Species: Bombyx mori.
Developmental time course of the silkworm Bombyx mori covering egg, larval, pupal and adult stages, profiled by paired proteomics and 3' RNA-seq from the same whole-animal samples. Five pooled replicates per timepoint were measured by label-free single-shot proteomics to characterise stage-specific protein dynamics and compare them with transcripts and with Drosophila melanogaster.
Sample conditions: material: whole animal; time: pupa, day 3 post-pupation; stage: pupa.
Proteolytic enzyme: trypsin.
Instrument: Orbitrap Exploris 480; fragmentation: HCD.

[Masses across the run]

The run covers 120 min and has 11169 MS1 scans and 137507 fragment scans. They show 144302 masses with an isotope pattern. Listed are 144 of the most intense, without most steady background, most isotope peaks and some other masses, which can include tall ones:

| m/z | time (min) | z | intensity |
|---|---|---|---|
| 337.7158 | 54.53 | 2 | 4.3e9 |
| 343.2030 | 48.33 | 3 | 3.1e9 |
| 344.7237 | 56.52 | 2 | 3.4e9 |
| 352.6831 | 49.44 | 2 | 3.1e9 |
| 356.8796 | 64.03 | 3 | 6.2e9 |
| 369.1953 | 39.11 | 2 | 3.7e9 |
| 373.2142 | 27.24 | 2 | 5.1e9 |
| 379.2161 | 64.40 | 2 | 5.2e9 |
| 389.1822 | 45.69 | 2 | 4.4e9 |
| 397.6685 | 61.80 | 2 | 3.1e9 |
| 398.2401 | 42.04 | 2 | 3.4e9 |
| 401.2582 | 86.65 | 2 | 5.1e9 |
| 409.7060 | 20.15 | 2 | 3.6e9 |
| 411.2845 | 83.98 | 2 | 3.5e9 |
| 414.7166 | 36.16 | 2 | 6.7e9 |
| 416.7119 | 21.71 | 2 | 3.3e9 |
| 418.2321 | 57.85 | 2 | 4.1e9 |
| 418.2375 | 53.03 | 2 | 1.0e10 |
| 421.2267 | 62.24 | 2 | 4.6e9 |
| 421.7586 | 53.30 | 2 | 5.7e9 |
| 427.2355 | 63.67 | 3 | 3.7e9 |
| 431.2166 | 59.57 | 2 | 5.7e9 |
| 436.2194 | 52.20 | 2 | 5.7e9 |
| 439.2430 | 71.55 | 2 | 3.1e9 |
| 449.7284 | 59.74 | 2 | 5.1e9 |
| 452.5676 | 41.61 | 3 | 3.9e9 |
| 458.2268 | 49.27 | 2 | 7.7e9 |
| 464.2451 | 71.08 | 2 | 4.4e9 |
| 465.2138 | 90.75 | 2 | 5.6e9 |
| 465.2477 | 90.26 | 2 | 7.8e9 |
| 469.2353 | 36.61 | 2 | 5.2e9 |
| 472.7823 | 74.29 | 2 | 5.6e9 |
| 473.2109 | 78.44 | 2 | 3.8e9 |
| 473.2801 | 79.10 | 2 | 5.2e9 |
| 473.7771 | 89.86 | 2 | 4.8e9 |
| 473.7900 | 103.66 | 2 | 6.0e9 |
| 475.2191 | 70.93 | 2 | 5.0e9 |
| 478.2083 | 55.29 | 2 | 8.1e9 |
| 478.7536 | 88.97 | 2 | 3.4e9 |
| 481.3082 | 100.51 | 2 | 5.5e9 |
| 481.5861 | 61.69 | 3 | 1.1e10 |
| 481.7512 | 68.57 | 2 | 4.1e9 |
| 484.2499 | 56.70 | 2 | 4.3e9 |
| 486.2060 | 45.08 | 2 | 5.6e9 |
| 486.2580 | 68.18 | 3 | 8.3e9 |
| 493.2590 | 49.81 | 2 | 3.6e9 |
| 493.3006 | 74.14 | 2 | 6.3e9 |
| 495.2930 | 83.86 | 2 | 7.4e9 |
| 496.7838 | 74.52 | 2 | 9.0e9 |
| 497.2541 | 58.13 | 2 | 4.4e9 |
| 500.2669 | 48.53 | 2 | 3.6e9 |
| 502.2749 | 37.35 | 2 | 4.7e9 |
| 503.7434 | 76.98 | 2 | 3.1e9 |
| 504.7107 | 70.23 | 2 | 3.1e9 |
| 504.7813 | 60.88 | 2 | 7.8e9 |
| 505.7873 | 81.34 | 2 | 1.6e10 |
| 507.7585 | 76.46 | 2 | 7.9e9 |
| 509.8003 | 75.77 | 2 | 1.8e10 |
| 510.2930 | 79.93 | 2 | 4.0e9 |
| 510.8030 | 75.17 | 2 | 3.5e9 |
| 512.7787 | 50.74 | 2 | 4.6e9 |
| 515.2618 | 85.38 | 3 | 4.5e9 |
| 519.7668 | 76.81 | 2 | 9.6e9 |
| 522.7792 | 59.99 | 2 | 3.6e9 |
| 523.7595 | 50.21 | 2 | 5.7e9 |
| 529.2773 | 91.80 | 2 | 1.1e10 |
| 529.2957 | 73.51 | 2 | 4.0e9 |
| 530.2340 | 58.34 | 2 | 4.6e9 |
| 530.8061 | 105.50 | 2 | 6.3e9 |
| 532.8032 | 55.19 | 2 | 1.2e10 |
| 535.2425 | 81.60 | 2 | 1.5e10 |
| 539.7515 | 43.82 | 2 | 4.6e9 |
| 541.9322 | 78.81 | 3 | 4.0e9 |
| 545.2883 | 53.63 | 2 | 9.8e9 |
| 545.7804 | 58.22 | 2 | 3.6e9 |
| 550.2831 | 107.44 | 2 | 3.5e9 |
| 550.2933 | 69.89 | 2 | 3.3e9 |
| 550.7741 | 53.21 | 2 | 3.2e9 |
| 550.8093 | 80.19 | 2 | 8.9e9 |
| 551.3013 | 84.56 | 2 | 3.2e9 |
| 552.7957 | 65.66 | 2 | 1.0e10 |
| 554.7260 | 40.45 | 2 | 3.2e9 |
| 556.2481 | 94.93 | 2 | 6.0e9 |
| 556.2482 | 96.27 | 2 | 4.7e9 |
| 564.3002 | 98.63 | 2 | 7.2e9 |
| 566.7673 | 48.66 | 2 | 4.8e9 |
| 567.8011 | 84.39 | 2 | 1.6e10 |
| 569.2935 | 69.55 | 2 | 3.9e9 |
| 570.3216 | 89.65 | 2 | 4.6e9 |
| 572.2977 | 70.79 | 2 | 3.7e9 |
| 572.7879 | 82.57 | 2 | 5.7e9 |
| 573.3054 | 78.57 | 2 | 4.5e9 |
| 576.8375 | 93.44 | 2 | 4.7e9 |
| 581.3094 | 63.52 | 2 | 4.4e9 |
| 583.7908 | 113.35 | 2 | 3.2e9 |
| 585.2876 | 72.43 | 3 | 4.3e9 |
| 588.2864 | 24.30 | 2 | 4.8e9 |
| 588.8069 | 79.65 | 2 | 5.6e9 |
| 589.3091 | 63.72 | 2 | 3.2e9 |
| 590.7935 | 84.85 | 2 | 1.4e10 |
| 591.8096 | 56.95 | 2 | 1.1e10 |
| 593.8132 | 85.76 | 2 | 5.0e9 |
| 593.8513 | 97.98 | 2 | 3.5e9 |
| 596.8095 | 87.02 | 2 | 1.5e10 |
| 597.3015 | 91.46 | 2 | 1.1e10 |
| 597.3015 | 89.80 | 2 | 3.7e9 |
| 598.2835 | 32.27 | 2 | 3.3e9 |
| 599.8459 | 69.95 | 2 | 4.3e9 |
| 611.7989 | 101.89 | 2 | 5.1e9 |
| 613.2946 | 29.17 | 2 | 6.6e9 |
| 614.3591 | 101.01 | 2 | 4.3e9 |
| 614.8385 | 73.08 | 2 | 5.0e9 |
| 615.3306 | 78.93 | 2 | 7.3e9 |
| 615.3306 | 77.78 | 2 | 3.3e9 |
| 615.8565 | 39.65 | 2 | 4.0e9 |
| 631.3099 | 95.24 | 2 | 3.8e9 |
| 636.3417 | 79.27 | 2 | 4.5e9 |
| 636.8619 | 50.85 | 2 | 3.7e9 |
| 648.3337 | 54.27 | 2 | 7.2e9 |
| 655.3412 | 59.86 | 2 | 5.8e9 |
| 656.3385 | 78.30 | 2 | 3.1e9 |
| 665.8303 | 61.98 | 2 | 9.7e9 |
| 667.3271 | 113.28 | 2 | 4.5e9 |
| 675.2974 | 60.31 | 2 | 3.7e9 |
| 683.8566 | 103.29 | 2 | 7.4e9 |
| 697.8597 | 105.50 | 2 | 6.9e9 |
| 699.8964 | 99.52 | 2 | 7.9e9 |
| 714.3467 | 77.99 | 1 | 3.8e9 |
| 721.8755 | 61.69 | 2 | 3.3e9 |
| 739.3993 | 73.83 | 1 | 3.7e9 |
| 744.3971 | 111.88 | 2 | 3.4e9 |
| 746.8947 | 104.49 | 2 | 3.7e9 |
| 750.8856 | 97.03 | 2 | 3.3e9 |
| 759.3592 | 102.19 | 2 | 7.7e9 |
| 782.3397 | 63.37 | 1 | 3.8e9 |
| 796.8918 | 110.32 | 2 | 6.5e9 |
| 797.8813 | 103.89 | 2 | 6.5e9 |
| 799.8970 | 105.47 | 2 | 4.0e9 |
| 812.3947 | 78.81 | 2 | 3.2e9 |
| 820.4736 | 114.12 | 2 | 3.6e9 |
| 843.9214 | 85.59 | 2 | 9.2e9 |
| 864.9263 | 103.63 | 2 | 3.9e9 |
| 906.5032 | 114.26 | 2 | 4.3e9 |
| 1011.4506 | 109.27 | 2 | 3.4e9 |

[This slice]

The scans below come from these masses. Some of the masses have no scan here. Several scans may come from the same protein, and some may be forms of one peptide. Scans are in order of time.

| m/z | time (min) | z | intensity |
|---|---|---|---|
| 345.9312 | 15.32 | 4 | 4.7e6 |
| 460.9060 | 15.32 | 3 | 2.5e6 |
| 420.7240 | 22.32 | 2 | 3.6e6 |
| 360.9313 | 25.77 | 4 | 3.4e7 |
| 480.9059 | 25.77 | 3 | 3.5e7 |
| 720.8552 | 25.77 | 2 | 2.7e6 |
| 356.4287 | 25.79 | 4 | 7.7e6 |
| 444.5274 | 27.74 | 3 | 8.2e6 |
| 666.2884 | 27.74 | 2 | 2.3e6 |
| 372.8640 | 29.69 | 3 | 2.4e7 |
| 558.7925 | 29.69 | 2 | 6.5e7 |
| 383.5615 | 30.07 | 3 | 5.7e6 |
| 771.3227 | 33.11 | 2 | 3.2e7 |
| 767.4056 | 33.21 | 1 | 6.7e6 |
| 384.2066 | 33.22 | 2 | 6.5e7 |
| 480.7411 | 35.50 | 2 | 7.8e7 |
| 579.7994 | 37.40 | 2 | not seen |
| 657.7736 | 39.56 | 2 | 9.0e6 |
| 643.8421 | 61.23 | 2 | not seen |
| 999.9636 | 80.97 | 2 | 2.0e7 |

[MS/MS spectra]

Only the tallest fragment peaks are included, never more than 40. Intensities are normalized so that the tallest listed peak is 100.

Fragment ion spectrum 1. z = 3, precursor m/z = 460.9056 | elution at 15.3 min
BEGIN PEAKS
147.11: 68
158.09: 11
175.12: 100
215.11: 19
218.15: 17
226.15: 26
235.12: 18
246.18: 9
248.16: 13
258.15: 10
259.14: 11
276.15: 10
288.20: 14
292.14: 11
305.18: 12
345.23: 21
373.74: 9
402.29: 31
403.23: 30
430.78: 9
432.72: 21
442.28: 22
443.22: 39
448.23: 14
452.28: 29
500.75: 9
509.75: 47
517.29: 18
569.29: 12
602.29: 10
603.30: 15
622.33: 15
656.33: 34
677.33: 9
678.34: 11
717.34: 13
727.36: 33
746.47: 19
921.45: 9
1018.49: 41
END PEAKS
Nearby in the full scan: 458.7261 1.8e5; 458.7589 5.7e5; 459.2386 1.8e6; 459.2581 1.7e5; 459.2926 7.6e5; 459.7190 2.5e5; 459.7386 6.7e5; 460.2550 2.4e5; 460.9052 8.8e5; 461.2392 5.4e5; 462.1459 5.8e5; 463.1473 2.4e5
Likeliest peptide: HPKPGHASYTGTK (confidence 99%)
Peak labels: 147.11 is y1, 226.15 is internal PK, 235.12 is b2, 248.16 is y2, 259.14 is b5^2, 292.14 is internal PGH, 305.18 is y3, 432.72 is y8^2, 500.75 is y10-H2O^2, 509.75 is y10^2, 517.29 is b5, 569.29 is y5, 622.33 is y12^2, 656.33 is y6, 727.36 is y7, 921.45 is y9, 1018.49 is y10

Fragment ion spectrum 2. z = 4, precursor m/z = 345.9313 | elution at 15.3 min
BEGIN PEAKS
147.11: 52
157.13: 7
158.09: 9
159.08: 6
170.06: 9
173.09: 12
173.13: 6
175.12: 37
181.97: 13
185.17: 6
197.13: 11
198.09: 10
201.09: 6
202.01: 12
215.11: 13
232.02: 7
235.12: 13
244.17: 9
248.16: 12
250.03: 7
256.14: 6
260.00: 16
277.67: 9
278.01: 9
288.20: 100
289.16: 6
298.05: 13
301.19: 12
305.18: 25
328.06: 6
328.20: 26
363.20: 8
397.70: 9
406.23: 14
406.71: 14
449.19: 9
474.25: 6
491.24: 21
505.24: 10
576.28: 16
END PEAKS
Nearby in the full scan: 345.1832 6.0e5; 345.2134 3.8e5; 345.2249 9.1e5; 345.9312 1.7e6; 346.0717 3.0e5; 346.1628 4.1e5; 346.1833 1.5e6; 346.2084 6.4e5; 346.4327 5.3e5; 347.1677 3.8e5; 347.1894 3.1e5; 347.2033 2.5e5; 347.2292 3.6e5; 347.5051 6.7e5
Same neutral mass as scan 1, in a different charge state and at about the same time. Shared peaks include that scan's b2, y1, y2 and y3.
Likeliest peptide: HPKPGHASYTGTK (confidence 99%)
Peak labels: 147.11 is y1, 235.12 is b2, 248.16 is y2, 305.18 is y3, 363.20 is b7^2, 397.70 is b8-H2O^2, 406.23 is y4, 406.71 is b8^2

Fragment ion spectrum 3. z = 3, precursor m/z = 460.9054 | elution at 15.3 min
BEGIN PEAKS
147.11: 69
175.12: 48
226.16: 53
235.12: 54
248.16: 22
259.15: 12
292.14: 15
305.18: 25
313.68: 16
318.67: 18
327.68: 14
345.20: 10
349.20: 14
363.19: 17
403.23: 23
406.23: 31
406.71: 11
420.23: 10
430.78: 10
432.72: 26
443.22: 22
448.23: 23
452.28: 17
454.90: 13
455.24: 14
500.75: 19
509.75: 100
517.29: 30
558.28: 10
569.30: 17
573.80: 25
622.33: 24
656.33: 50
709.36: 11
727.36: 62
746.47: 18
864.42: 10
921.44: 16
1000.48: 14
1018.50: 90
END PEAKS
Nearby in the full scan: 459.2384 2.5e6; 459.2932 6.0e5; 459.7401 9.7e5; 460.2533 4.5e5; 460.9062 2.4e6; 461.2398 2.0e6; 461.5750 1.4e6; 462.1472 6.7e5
The same precursor as scan 1 and at about the same time. The peaks in common include that scan's y5, y6, y7, y8^2, y9, y10, y10^2 and y12^2.
Likeliest peptide: HPKPGHASYTGTK (confidence 99%)
Peak labels: 147.11 is y1, 226.16 is internal PK, 235.12 is b2, 248.16 is y2, 259.15 is b5^2, 292.14 is internal PGH, 305.18 is y3, 318.67 is b6-H2O^2, 327.68 is b6^2, 345.20 is b3-H2O, 406.23 is y4, 406.71 is b8^2, 420.23 is internal KPGH, 432.72 is y8^2, 454.90 is parent-H2O^3, 455.24 is parent-H2O^3 iso1, 500.75 is y10-H2O^2, 509.75 is y10^2, 517.29 is b5, 558.28 is b11-H2O^2, 569.30 is y5, 573.80 is y11^2, 622.33 is y12^2, 656.33 is y6, 709.36 is y7-H2O, 727.36 is y7, 864.42 is y8, 921.44 is y9, 1018.50 is y10

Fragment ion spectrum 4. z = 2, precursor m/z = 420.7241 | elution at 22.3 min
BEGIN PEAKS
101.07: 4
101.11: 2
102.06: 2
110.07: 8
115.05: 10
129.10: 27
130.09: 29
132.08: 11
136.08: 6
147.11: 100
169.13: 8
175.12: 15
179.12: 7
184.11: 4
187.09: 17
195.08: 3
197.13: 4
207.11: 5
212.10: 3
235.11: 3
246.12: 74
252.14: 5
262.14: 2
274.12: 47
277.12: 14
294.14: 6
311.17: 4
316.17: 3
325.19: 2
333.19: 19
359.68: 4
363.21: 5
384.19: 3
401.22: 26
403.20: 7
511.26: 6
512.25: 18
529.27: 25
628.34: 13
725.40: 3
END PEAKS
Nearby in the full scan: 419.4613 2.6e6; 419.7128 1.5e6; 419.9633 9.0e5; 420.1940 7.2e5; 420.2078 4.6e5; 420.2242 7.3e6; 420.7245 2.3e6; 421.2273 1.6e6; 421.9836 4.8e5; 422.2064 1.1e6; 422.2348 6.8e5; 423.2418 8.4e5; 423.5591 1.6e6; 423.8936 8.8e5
Likeliest peptide: NPVQPER as its M+1 isotope (confidence 99%)
Peak labels: 101.07 is imm. Q, 102.06 is imm. E, 175.12 is y1, 184.11 is a2, 195.08 is b2-NH3, 212.10 is b2, 294.14 is b3-NH3, 311.17 is b3, 325.19 is internal PVQ, 363.21 is y6^2, 384.19 is y3-NH3, 401.22 is y3, 511.26 is y4-H2O, 512.25 is y4-NH3, 529.27 is y4, 628.34 is y5, 725.40 is y6

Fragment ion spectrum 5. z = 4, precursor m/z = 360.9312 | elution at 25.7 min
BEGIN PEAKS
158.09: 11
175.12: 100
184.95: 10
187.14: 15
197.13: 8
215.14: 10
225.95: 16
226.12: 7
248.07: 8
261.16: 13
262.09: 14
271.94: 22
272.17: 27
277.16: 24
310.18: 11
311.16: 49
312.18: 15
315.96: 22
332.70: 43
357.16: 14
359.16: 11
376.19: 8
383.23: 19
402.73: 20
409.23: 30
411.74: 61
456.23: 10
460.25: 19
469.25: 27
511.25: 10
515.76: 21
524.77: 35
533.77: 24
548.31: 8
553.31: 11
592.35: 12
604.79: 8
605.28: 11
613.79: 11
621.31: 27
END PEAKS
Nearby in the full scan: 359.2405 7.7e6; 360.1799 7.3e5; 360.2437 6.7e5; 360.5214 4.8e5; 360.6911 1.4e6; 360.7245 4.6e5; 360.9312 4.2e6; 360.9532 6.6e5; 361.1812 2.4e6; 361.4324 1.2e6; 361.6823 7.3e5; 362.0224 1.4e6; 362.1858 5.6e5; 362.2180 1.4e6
Likeliest peptide: LTC[Carbamidomethyl]EDGTVRPHR (confidence 99%)
Peak labels: 158.09 is y1-NH3, 175.12 is y1, 187.14 is a2, 197.13 is b2-H2O, 215.14 is b2, 262.09 is internal TC[Carbamidomethyl], 312.18 is y2, 332.70 is y5^2, 357.16 is b3-H2O, 383.23 is y6^2, 402.73 is y7-H2O^2, 409.23 is y3, 411.74 is y7^2, 460.25 is y8-H2O^2, 469.25 is y8^2, 524.77 is y9-H2O^2, 533.77 is y9^2, 548.31 is y4-NH3, 604.79 is y10-H2O^2, 605.28 is y10-NH3^2, 613.79 is y10^2

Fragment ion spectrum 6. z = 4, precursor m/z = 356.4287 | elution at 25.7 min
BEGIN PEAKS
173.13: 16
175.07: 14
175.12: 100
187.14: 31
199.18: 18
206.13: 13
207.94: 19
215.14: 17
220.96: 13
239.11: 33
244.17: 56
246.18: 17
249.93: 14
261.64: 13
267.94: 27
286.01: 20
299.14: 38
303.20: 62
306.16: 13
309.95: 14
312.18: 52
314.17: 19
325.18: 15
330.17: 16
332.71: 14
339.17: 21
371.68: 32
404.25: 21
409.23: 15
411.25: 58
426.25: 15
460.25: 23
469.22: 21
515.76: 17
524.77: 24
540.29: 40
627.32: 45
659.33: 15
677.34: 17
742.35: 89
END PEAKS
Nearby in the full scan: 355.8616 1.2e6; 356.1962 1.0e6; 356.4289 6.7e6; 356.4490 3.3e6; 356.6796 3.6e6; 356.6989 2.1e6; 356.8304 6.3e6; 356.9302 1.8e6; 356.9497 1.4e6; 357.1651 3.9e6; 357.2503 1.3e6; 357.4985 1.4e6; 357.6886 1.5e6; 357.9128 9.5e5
Likeliest peptide: LTC[Carbamidomethyl]ED[Dehydrated]GTVRPHR (confidence 45%) or LTC[Carbamidomethyl]EDGT[Dehydrated]VRPHR (confidence 40%)
Peak labels (first sequence): 175.12 is y1, 187.14 is a2, 215.14 is b2, 312.18 is y2, 332.71 is y5^2, 409.23 is y3, 460.25 is y8^2, 515.76 is y9-H2O^2, 524.77 is y9^2

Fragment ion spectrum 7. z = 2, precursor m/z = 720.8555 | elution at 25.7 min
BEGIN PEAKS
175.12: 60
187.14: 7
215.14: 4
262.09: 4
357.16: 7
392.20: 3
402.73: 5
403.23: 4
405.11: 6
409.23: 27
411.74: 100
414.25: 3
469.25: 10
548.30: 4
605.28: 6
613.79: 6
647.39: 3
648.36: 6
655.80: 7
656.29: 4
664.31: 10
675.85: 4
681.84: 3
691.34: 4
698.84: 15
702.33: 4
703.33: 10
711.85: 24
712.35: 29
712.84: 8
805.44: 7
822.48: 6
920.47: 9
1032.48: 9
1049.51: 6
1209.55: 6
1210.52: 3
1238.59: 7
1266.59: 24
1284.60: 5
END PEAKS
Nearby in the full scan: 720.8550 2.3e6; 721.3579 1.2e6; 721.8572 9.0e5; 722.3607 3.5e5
The same neutral mass as scan 5, in a different charge state and at about the same time. Shared peaks include scan 5's b2, y1, y3, y7^2, y8^2 and y10^2.
Likeliest peptide: LTC[Carbamidomethyl]EDGTVRPHR (confidence 99%)
Peak labels: 175.12 is y1, 187.14 is a2, 215.14 is b2, 262.09 is internal TC[Carbamidomethyl], 357.16 is b3-H2O, 392.20 is y3-NH3, 402.73 is y7-H2O^2, 403.23 is y7-NH3^2, 405.11 is internal C[Carbamidomethyl]ED, 409.23 is y3, 411.74 is y7^2, 469.25 is y8^2, 548.30 is y4-NH3, 605.28 is y10-NH3^2, 613.79 is y10^2, 655.80 is y11-NH3^2, 664.31 is y11^2, 711.85 is parent-H2O^2, 712.35 is parent-NH3^2, 805.44 is y7-NH3, 920.47 is y8-NH3, 1032.48 is b9, 1049.51 is y9-NH3, 1209.55 is y10-NH3, 1266.59 is b11

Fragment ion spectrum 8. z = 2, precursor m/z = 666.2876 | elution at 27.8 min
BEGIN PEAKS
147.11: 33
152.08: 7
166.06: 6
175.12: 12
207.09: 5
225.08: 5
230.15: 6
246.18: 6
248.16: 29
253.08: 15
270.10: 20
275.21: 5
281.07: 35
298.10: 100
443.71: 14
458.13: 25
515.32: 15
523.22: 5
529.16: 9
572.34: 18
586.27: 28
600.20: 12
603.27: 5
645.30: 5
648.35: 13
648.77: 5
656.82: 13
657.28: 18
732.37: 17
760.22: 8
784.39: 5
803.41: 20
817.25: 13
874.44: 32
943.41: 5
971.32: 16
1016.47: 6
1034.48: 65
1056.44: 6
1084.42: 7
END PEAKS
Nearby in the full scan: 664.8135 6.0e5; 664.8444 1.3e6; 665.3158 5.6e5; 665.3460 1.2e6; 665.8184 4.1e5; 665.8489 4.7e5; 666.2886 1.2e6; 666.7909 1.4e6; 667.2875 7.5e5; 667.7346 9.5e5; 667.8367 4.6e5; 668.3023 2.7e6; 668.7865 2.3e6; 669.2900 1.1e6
Likeliest peptide: C[Carbamidomethyl]HC[Carbamidomethyl]AAC[Carbamidomethyl]GPGLTK (confidence 99%)
Peak labels: 147.11 is y1, 230.15 is y2-H2O, 248.16 is y2, 270.10 is a2, 298.10 is b2, 458.13 is b3, 515.32 is y5, 529.16 is b4, 572.34 is y6, 586.27 is y11^2, 600.20 is b5, 657.28 is parent-H2O^2, 732.37 is y7, 803.41 is y8, 817.25 is b7, 874.44 is y9, 971.32 is b9, 1016.47 is y10-H2O, 1034.48 is y10, 1084.42 is b10

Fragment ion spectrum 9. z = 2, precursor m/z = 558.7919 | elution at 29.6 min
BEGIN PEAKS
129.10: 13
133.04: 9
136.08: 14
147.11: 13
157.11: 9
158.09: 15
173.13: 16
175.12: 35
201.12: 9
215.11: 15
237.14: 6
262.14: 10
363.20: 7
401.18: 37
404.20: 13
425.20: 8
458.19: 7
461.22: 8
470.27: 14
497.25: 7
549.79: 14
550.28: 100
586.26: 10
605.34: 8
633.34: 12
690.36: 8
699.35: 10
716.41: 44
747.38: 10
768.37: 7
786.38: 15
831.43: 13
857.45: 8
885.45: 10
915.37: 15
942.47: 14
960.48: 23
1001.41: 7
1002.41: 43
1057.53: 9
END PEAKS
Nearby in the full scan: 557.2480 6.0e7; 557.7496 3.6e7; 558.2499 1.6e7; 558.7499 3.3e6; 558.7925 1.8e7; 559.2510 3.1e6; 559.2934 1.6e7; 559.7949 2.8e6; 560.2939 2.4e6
Likeliest peptide: REDGQLSVGR (confidence 99%)
Peak labels: 157.11 is y1-H2O, 158.09 is y1-NH3, 173.13 is internal LS-CO, 175.12 is y1, 201.12 is internal LS, 215.11 is y2-NH3, 401.18 is b3, 549.79 is parent-H2O^2, 550.28 is parent-NH3^2, 586.26 is b5, 699.35 is b6, 716.41 is y7, 768.37 is b7-H2O, 786.38 is b7, 831.43 is y8, 857.45 is a8, 885.45 is b8, 942.47 is b9, 960.48 is y9

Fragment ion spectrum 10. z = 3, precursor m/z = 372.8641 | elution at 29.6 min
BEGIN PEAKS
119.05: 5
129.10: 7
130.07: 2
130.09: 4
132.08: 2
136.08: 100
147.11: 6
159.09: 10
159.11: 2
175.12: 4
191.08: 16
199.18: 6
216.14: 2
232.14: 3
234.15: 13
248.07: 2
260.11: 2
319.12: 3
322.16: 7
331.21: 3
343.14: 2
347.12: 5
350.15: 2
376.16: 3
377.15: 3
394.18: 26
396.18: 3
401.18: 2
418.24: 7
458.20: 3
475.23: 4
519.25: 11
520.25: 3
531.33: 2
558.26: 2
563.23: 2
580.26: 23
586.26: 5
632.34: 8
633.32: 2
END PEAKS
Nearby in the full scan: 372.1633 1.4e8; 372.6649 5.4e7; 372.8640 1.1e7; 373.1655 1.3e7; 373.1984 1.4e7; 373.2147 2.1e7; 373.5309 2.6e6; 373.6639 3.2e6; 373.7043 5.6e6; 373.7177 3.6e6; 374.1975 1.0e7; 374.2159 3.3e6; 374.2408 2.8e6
Same neutral mass as scan 9, at another charge and at about the same time. Shared peaks include that scan's b3, b5 and y1.
Likeliest peptide: REDGQLSVGR (confidence 90%)
Peak labels: 175.12 is y1, 232.14 is y2, 331.21 is y3, 401.18 is b3, 418.24 is y4, 458.20 is b4, 531.33 is y5, 558.26 is a5, 586.26 is b5

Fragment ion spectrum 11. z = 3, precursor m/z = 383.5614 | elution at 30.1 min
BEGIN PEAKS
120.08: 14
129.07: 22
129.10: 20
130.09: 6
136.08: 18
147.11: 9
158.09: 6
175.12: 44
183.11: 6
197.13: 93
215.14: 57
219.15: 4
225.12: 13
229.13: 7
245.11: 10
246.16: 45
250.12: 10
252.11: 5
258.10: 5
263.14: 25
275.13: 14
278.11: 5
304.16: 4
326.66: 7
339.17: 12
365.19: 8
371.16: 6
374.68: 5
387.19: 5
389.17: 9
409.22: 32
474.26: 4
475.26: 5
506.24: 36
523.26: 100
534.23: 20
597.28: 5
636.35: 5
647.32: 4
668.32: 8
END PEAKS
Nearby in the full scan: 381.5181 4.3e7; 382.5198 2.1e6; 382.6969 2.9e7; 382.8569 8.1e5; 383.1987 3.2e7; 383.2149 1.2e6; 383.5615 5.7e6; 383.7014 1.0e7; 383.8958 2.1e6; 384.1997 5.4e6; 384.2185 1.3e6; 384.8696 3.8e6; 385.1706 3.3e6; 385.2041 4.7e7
Likeliest peptide: KFRLEDLAR as its M+1 isotope (confidence 20%) or KQFVLKEEK (confidence 20%)
Peak labels (first sequence): 120.08 is imm. F, 158.09 is y1-NH3, 175.12 is y1, 229.13 is y2-NH3, 246.16 is y2, 474.26 is y4

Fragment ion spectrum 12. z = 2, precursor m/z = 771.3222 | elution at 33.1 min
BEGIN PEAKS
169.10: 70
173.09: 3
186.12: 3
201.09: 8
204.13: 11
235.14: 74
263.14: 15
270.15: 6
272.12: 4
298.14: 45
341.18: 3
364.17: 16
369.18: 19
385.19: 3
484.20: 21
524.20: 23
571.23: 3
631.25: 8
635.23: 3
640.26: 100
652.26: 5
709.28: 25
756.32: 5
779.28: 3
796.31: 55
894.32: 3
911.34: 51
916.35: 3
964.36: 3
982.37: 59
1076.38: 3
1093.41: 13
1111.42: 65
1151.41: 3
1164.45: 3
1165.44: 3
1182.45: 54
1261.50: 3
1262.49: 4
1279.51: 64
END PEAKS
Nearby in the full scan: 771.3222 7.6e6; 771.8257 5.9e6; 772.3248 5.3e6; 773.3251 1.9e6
Likeliest peptide: YVPAEADSGQC[Carbamidomethyl]C[Carbamidomethyl]GK (confidence 99%)
Peak labels: 169.10 is internal PA, 173.09 is internal AE-CO, 186.12 is y2-H2O, 201.09 is internal AE, 204.13 is y2, 235.14 is a2, 263.14 is b2, 272.12 is internal AEA, 298.14 is internal PAE, 364.17 is y3, 369.18 is internal PAEA, 484.20 is internal PAEAD, 524.20 is y4, 631.25 is y12-H2O^2, 635.23 is y5-NH3, 640.26 is y12^2, 652.26 is y5, 709.28 is y6, 796.31 is y7, 894.32 is y8-NH3, 911.34 is y8, 964.36 is y9-H2O, 982.37 is y9, 1093.41 is y10-H2O, 1111.42 is y10, 1164.45 is y11-H2O, 1165.44 is y11-NH3, 1182.45 is y11, 1261.50 is y12-H2O, 1262.49 is y12-NH3, 1279.51 is y12

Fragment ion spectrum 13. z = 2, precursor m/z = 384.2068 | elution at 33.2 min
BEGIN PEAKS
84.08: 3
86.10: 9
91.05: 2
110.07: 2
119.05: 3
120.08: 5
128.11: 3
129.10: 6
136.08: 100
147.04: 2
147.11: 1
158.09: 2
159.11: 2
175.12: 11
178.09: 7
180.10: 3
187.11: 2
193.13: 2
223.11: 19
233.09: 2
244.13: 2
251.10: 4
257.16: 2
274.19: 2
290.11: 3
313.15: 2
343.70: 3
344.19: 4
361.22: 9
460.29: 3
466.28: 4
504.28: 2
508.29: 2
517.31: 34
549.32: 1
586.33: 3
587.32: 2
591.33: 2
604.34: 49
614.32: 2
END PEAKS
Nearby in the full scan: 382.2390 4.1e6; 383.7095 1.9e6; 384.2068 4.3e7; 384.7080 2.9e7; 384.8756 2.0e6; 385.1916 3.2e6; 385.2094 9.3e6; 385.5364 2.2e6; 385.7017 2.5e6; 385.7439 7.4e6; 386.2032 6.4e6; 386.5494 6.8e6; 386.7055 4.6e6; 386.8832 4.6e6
Likeliest peptide: YSGVSVR (confidence 99%)
Peak labels: 136.08 is imm. Y, 158.09 is y1-NH3, 159.11 is internal VS-CO, 175.12 is y1, 187.11 is internal VS, 223.11 is a2, 233.09 is b2-H2O, 244.13 is internal SGV, 251.10 is b2, 257.16 is y2-NH3, 274.19 is y2, 290.11 is b3-H2O, 344.19 is y3-NH3, 361.22 is y3, 460.29 is y4, 517.31 is y5, 586.33 is y6-H2O, 587.32 is y6-NH3, 604.34 is y6

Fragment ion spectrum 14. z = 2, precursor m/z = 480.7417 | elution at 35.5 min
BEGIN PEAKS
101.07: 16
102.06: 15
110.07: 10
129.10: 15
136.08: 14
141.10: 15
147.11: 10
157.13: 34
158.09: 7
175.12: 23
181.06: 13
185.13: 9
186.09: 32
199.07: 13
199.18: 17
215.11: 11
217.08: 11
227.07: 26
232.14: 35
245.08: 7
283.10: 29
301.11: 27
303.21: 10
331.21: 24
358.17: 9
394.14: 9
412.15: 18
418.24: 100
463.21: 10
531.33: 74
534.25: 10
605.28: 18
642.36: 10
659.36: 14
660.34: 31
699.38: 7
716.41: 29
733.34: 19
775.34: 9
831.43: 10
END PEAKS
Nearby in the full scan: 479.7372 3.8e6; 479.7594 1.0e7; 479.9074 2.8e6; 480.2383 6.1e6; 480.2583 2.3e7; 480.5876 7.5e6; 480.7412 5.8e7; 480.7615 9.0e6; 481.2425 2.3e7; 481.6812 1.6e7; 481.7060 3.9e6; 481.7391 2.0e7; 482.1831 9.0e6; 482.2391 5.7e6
Against scan 9, the neutral mass is about 156.10 Da lighter. The peaks in common include scan 9's y1 and y8. Moved by the same mass: that scan's b3 to 245.08 (b2 here).
Likeliest peptide: EDGQLSVGR (confidence 99%)
Peak labels: 101.07 is imm. Q, 102.06 is a1, 158.09 is y1-NH3, 175.12 is y1, 186.09 is internal GQ, 215.11 is y2-NH3, 217.08 is a2, 227.07 is b2-H2O, 232.14 is y2, 245.08 is b2, 301.11 is internal DGQ, 331.21 is y3, 412.15 is b4-H2O, 418.24 is y4, 531.33 is y5, 642.36 is y6-NH3, 699.38 is y7-NH3, 831.43 is y8

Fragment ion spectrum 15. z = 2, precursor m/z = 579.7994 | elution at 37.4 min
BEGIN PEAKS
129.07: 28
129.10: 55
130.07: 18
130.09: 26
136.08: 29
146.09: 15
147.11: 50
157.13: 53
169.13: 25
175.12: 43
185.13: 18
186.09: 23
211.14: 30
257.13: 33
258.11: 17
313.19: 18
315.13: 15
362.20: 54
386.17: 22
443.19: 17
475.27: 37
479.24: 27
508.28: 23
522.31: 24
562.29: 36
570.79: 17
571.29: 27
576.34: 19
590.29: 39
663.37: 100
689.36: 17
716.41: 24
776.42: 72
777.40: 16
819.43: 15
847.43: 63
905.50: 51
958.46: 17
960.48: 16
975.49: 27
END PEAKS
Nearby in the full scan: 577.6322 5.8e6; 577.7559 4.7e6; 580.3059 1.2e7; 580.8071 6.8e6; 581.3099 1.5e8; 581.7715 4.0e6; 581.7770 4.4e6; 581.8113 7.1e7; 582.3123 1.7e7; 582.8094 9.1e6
Likeliest peptide: [Acetyl]-REDGQLSVGR (confidence 25%)
Peak labels: 175.12 is y1, 443.19 is b3, 570.79 is parent-H2O^2, 571.29 is parent-NH3^2, 716.41 is y7, 960.48 is y9

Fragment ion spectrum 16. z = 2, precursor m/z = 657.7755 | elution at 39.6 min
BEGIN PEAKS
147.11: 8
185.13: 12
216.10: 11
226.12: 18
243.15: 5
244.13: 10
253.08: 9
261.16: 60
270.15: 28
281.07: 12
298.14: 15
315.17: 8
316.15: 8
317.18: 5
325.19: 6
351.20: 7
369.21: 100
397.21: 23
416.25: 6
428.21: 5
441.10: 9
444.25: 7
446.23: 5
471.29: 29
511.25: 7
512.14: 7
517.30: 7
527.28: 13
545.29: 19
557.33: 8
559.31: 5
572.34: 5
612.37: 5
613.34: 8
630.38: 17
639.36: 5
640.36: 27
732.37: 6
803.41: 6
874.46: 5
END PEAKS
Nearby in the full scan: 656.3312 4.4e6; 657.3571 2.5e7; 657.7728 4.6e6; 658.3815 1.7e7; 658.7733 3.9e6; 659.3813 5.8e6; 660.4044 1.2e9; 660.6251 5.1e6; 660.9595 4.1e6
Likeliest peptide: C[Pyro-carbamidomethyl]HC[Carbamidomethyl]AAC[Carbamidomethyl]GPGLTK (confidence 40%)
Peak labels: 147.11 is y1, 253.08 is a2, 281.07 is b2, 441.10 is b3, 512.14 is b4, 572.34 is y6, 732.37 is y7, 803.41 is y8, 874.46 is y9

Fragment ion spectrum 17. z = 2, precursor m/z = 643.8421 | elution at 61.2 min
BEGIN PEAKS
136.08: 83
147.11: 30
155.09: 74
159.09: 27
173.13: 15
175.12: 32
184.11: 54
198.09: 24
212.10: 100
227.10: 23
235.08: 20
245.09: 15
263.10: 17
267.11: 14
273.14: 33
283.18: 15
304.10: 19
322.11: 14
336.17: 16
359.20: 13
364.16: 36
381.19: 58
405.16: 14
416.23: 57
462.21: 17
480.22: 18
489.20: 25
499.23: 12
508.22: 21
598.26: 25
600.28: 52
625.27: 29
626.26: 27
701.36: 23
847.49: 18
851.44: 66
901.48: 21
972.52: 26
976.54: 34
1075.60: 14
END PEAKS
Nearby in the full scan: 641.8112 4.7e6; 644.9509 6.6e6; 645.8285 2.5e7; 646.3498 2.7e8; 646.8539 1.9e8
Likeliest peptide: GSAVASLAVDPSGR (confidence 90%)
Peak labels: 175.12 is y1, 198.09 is b3-H2O, 416.23 is y4, 701.36 is y7, 901.48 is y9, 972.52 is y10

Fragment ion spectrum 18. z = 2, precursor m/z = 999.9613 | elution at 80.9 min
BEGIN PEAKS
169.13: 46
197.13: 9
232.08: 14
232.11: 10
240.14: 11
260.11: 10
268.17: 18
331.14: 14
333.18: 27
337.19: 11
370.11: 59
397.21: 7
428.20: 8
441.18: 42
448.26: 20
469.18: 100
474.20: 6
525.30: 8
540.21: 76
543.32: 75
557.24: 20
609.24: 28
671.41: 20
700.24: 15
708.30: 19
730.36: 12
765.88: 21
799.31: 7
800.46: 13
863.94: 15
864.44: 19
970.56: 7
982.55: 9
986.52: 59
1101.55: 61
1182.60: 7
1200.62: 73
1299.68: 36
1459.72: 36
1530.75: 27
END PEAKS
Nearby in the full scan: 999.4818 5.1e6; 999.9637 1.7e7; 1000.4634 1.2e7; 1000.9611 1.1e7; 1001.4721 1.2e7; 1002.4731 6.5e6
Likeliest peptide: C[Pyro-carbamidomethyl]EPVAC[Carbamidomethyl]VVDGEEKPIGEK (confidence 75%)
Peak labels: 169.13 is internal PV-CO, 197.13 is internal PV, 232.08 is internal AC[Carbamidomethyl], 232.11 is internal C[Carbamidomethyl]V-CO, 260.11 is internal C[Carbamidomethyl]V, 268.17 is internal PVA, 331.14 is internal VAC[Carbamidomethyl], 333.18 is y3, 370.11 is b3, 397.21 is internal EPVA, 428.20 is internal PVAC[Carbamidomethyl], 441.18 is a4, 469.18 is b4, 474.20 is internal C[Carbamidomethyl]VVD, 525.30 is y5-H2O, 540.21 is b5, 543.32 is y5, 671.41 is y6, 700.24 is b6, 730.36 is y13^2, 765.88 is y14^2, 799.31 is b7, 800.46 is y7, 863.94 is y16^2, 864.44 is y16^2 iso1, 986.52 is y9, 1101.55 is y10, 1182.60 is y11-H2O, 1200.62 is y11, 1299.68 is y12, 1459.72 is y13, 1530.75 is y14

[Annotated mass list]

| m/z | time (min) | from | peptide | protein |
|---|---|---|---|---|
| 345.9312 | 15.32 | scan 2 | HPKPGHASYTGTK | Hemocytin (P98092) |
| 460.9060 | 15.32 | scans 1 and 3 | HPKPGHASYTGTK | Hemocytin (P98092) |
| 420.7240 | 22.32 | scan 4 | NPVQPER as its M+1 isotope | Hemocytin (P98092) |
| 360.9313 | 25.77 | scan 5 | LTC[Carbamidomethyl]EDGTVRPHR | Hemocytin (P98092) |
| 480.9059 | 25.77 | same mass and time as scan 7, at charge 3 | LTC[Carbamidomethyl]EDGTVRPHR | Hemocytin (P98092) |
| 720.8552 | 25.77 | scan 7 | LTC[Carbamidomethyl]EDGTVRPHR | Hemocytin (P98092) |
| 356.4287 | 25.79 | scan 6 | LTC[Carbamidomethyl]ED[Dehydrated]GTVRPHR (site uncertain) | Hemocytin (P98092) |
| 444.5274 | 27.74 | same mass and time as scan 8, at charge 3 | C[Carbamidomethyl]HC[Carbamidomethyl]AAC[Carbamidomethyl]GPGLTK | Hemocytin (P98092) |
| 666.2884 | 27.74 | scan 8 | C[Carbamidomethyl]HC[Carbamidomethyl]AAC[Carbamidomethyl]GPGLTK | Hemocytin (P98092) |
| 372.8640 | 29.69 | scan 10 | REDGQLSVGR | Hemocytin (P98092) |
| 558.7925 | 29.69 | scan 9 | REDGQLSVGR | Hemocytin (P98092) |
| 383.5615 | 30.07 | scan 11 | KFRLEDLAR as its M+1 isotope (only a guess) | - |
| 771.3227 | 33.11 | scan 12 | YVPAEADSGQC[Carbamidomethyl]C[Carbamidomethyl]GK | Hemocytin (P98092) |
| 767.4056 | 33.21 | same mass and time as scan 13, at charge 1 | YSGVSVR | Hemocytin (P98092) |
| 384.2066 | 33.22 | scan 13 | YSGVSVR | Hemocytin (P98092) |
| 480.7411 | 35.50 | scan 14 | EDGQLSVGR | Hemocytin (P98092) |
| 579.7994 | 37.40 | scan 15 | [Acetyl]-REDGQLSVGR (only a guess) | Hemocytin (P98092), if the peptide is right |
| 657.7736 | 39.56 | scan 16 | C[Pyro-carbamidomethyl]HC[Carbamidomethyl]AAC[Carbamidomethyl]GPGLTK (only a guess) | Hemocytin (P98092), if the peptide is right |
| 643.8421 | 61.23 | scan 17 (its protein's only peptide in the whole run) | GSAVASLAVDPSGR | CTLH domain-containing protein (A0A8R1WJ95) (rests on one peptide) |
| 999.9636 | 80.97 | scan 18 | C[Pyro-carbamidomethyl]EPVAC[Carbamidomethyl]VVDGEEKPIGEK (uncertain) | Hemocytin (P98092), if the peptide is right |

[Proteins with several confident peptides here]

- Scans 1, 2, 3, 4, 5, 6, 7, 8, 9, 10, 12, 13 and 14: 8 peptides of Hemocytin (P98092). These scans cover residues 2607-2620, 2870-2879, 3045-3063 and 3070-3101 of its 3133 residues. Scans 15, 16 and 18 may belong here too.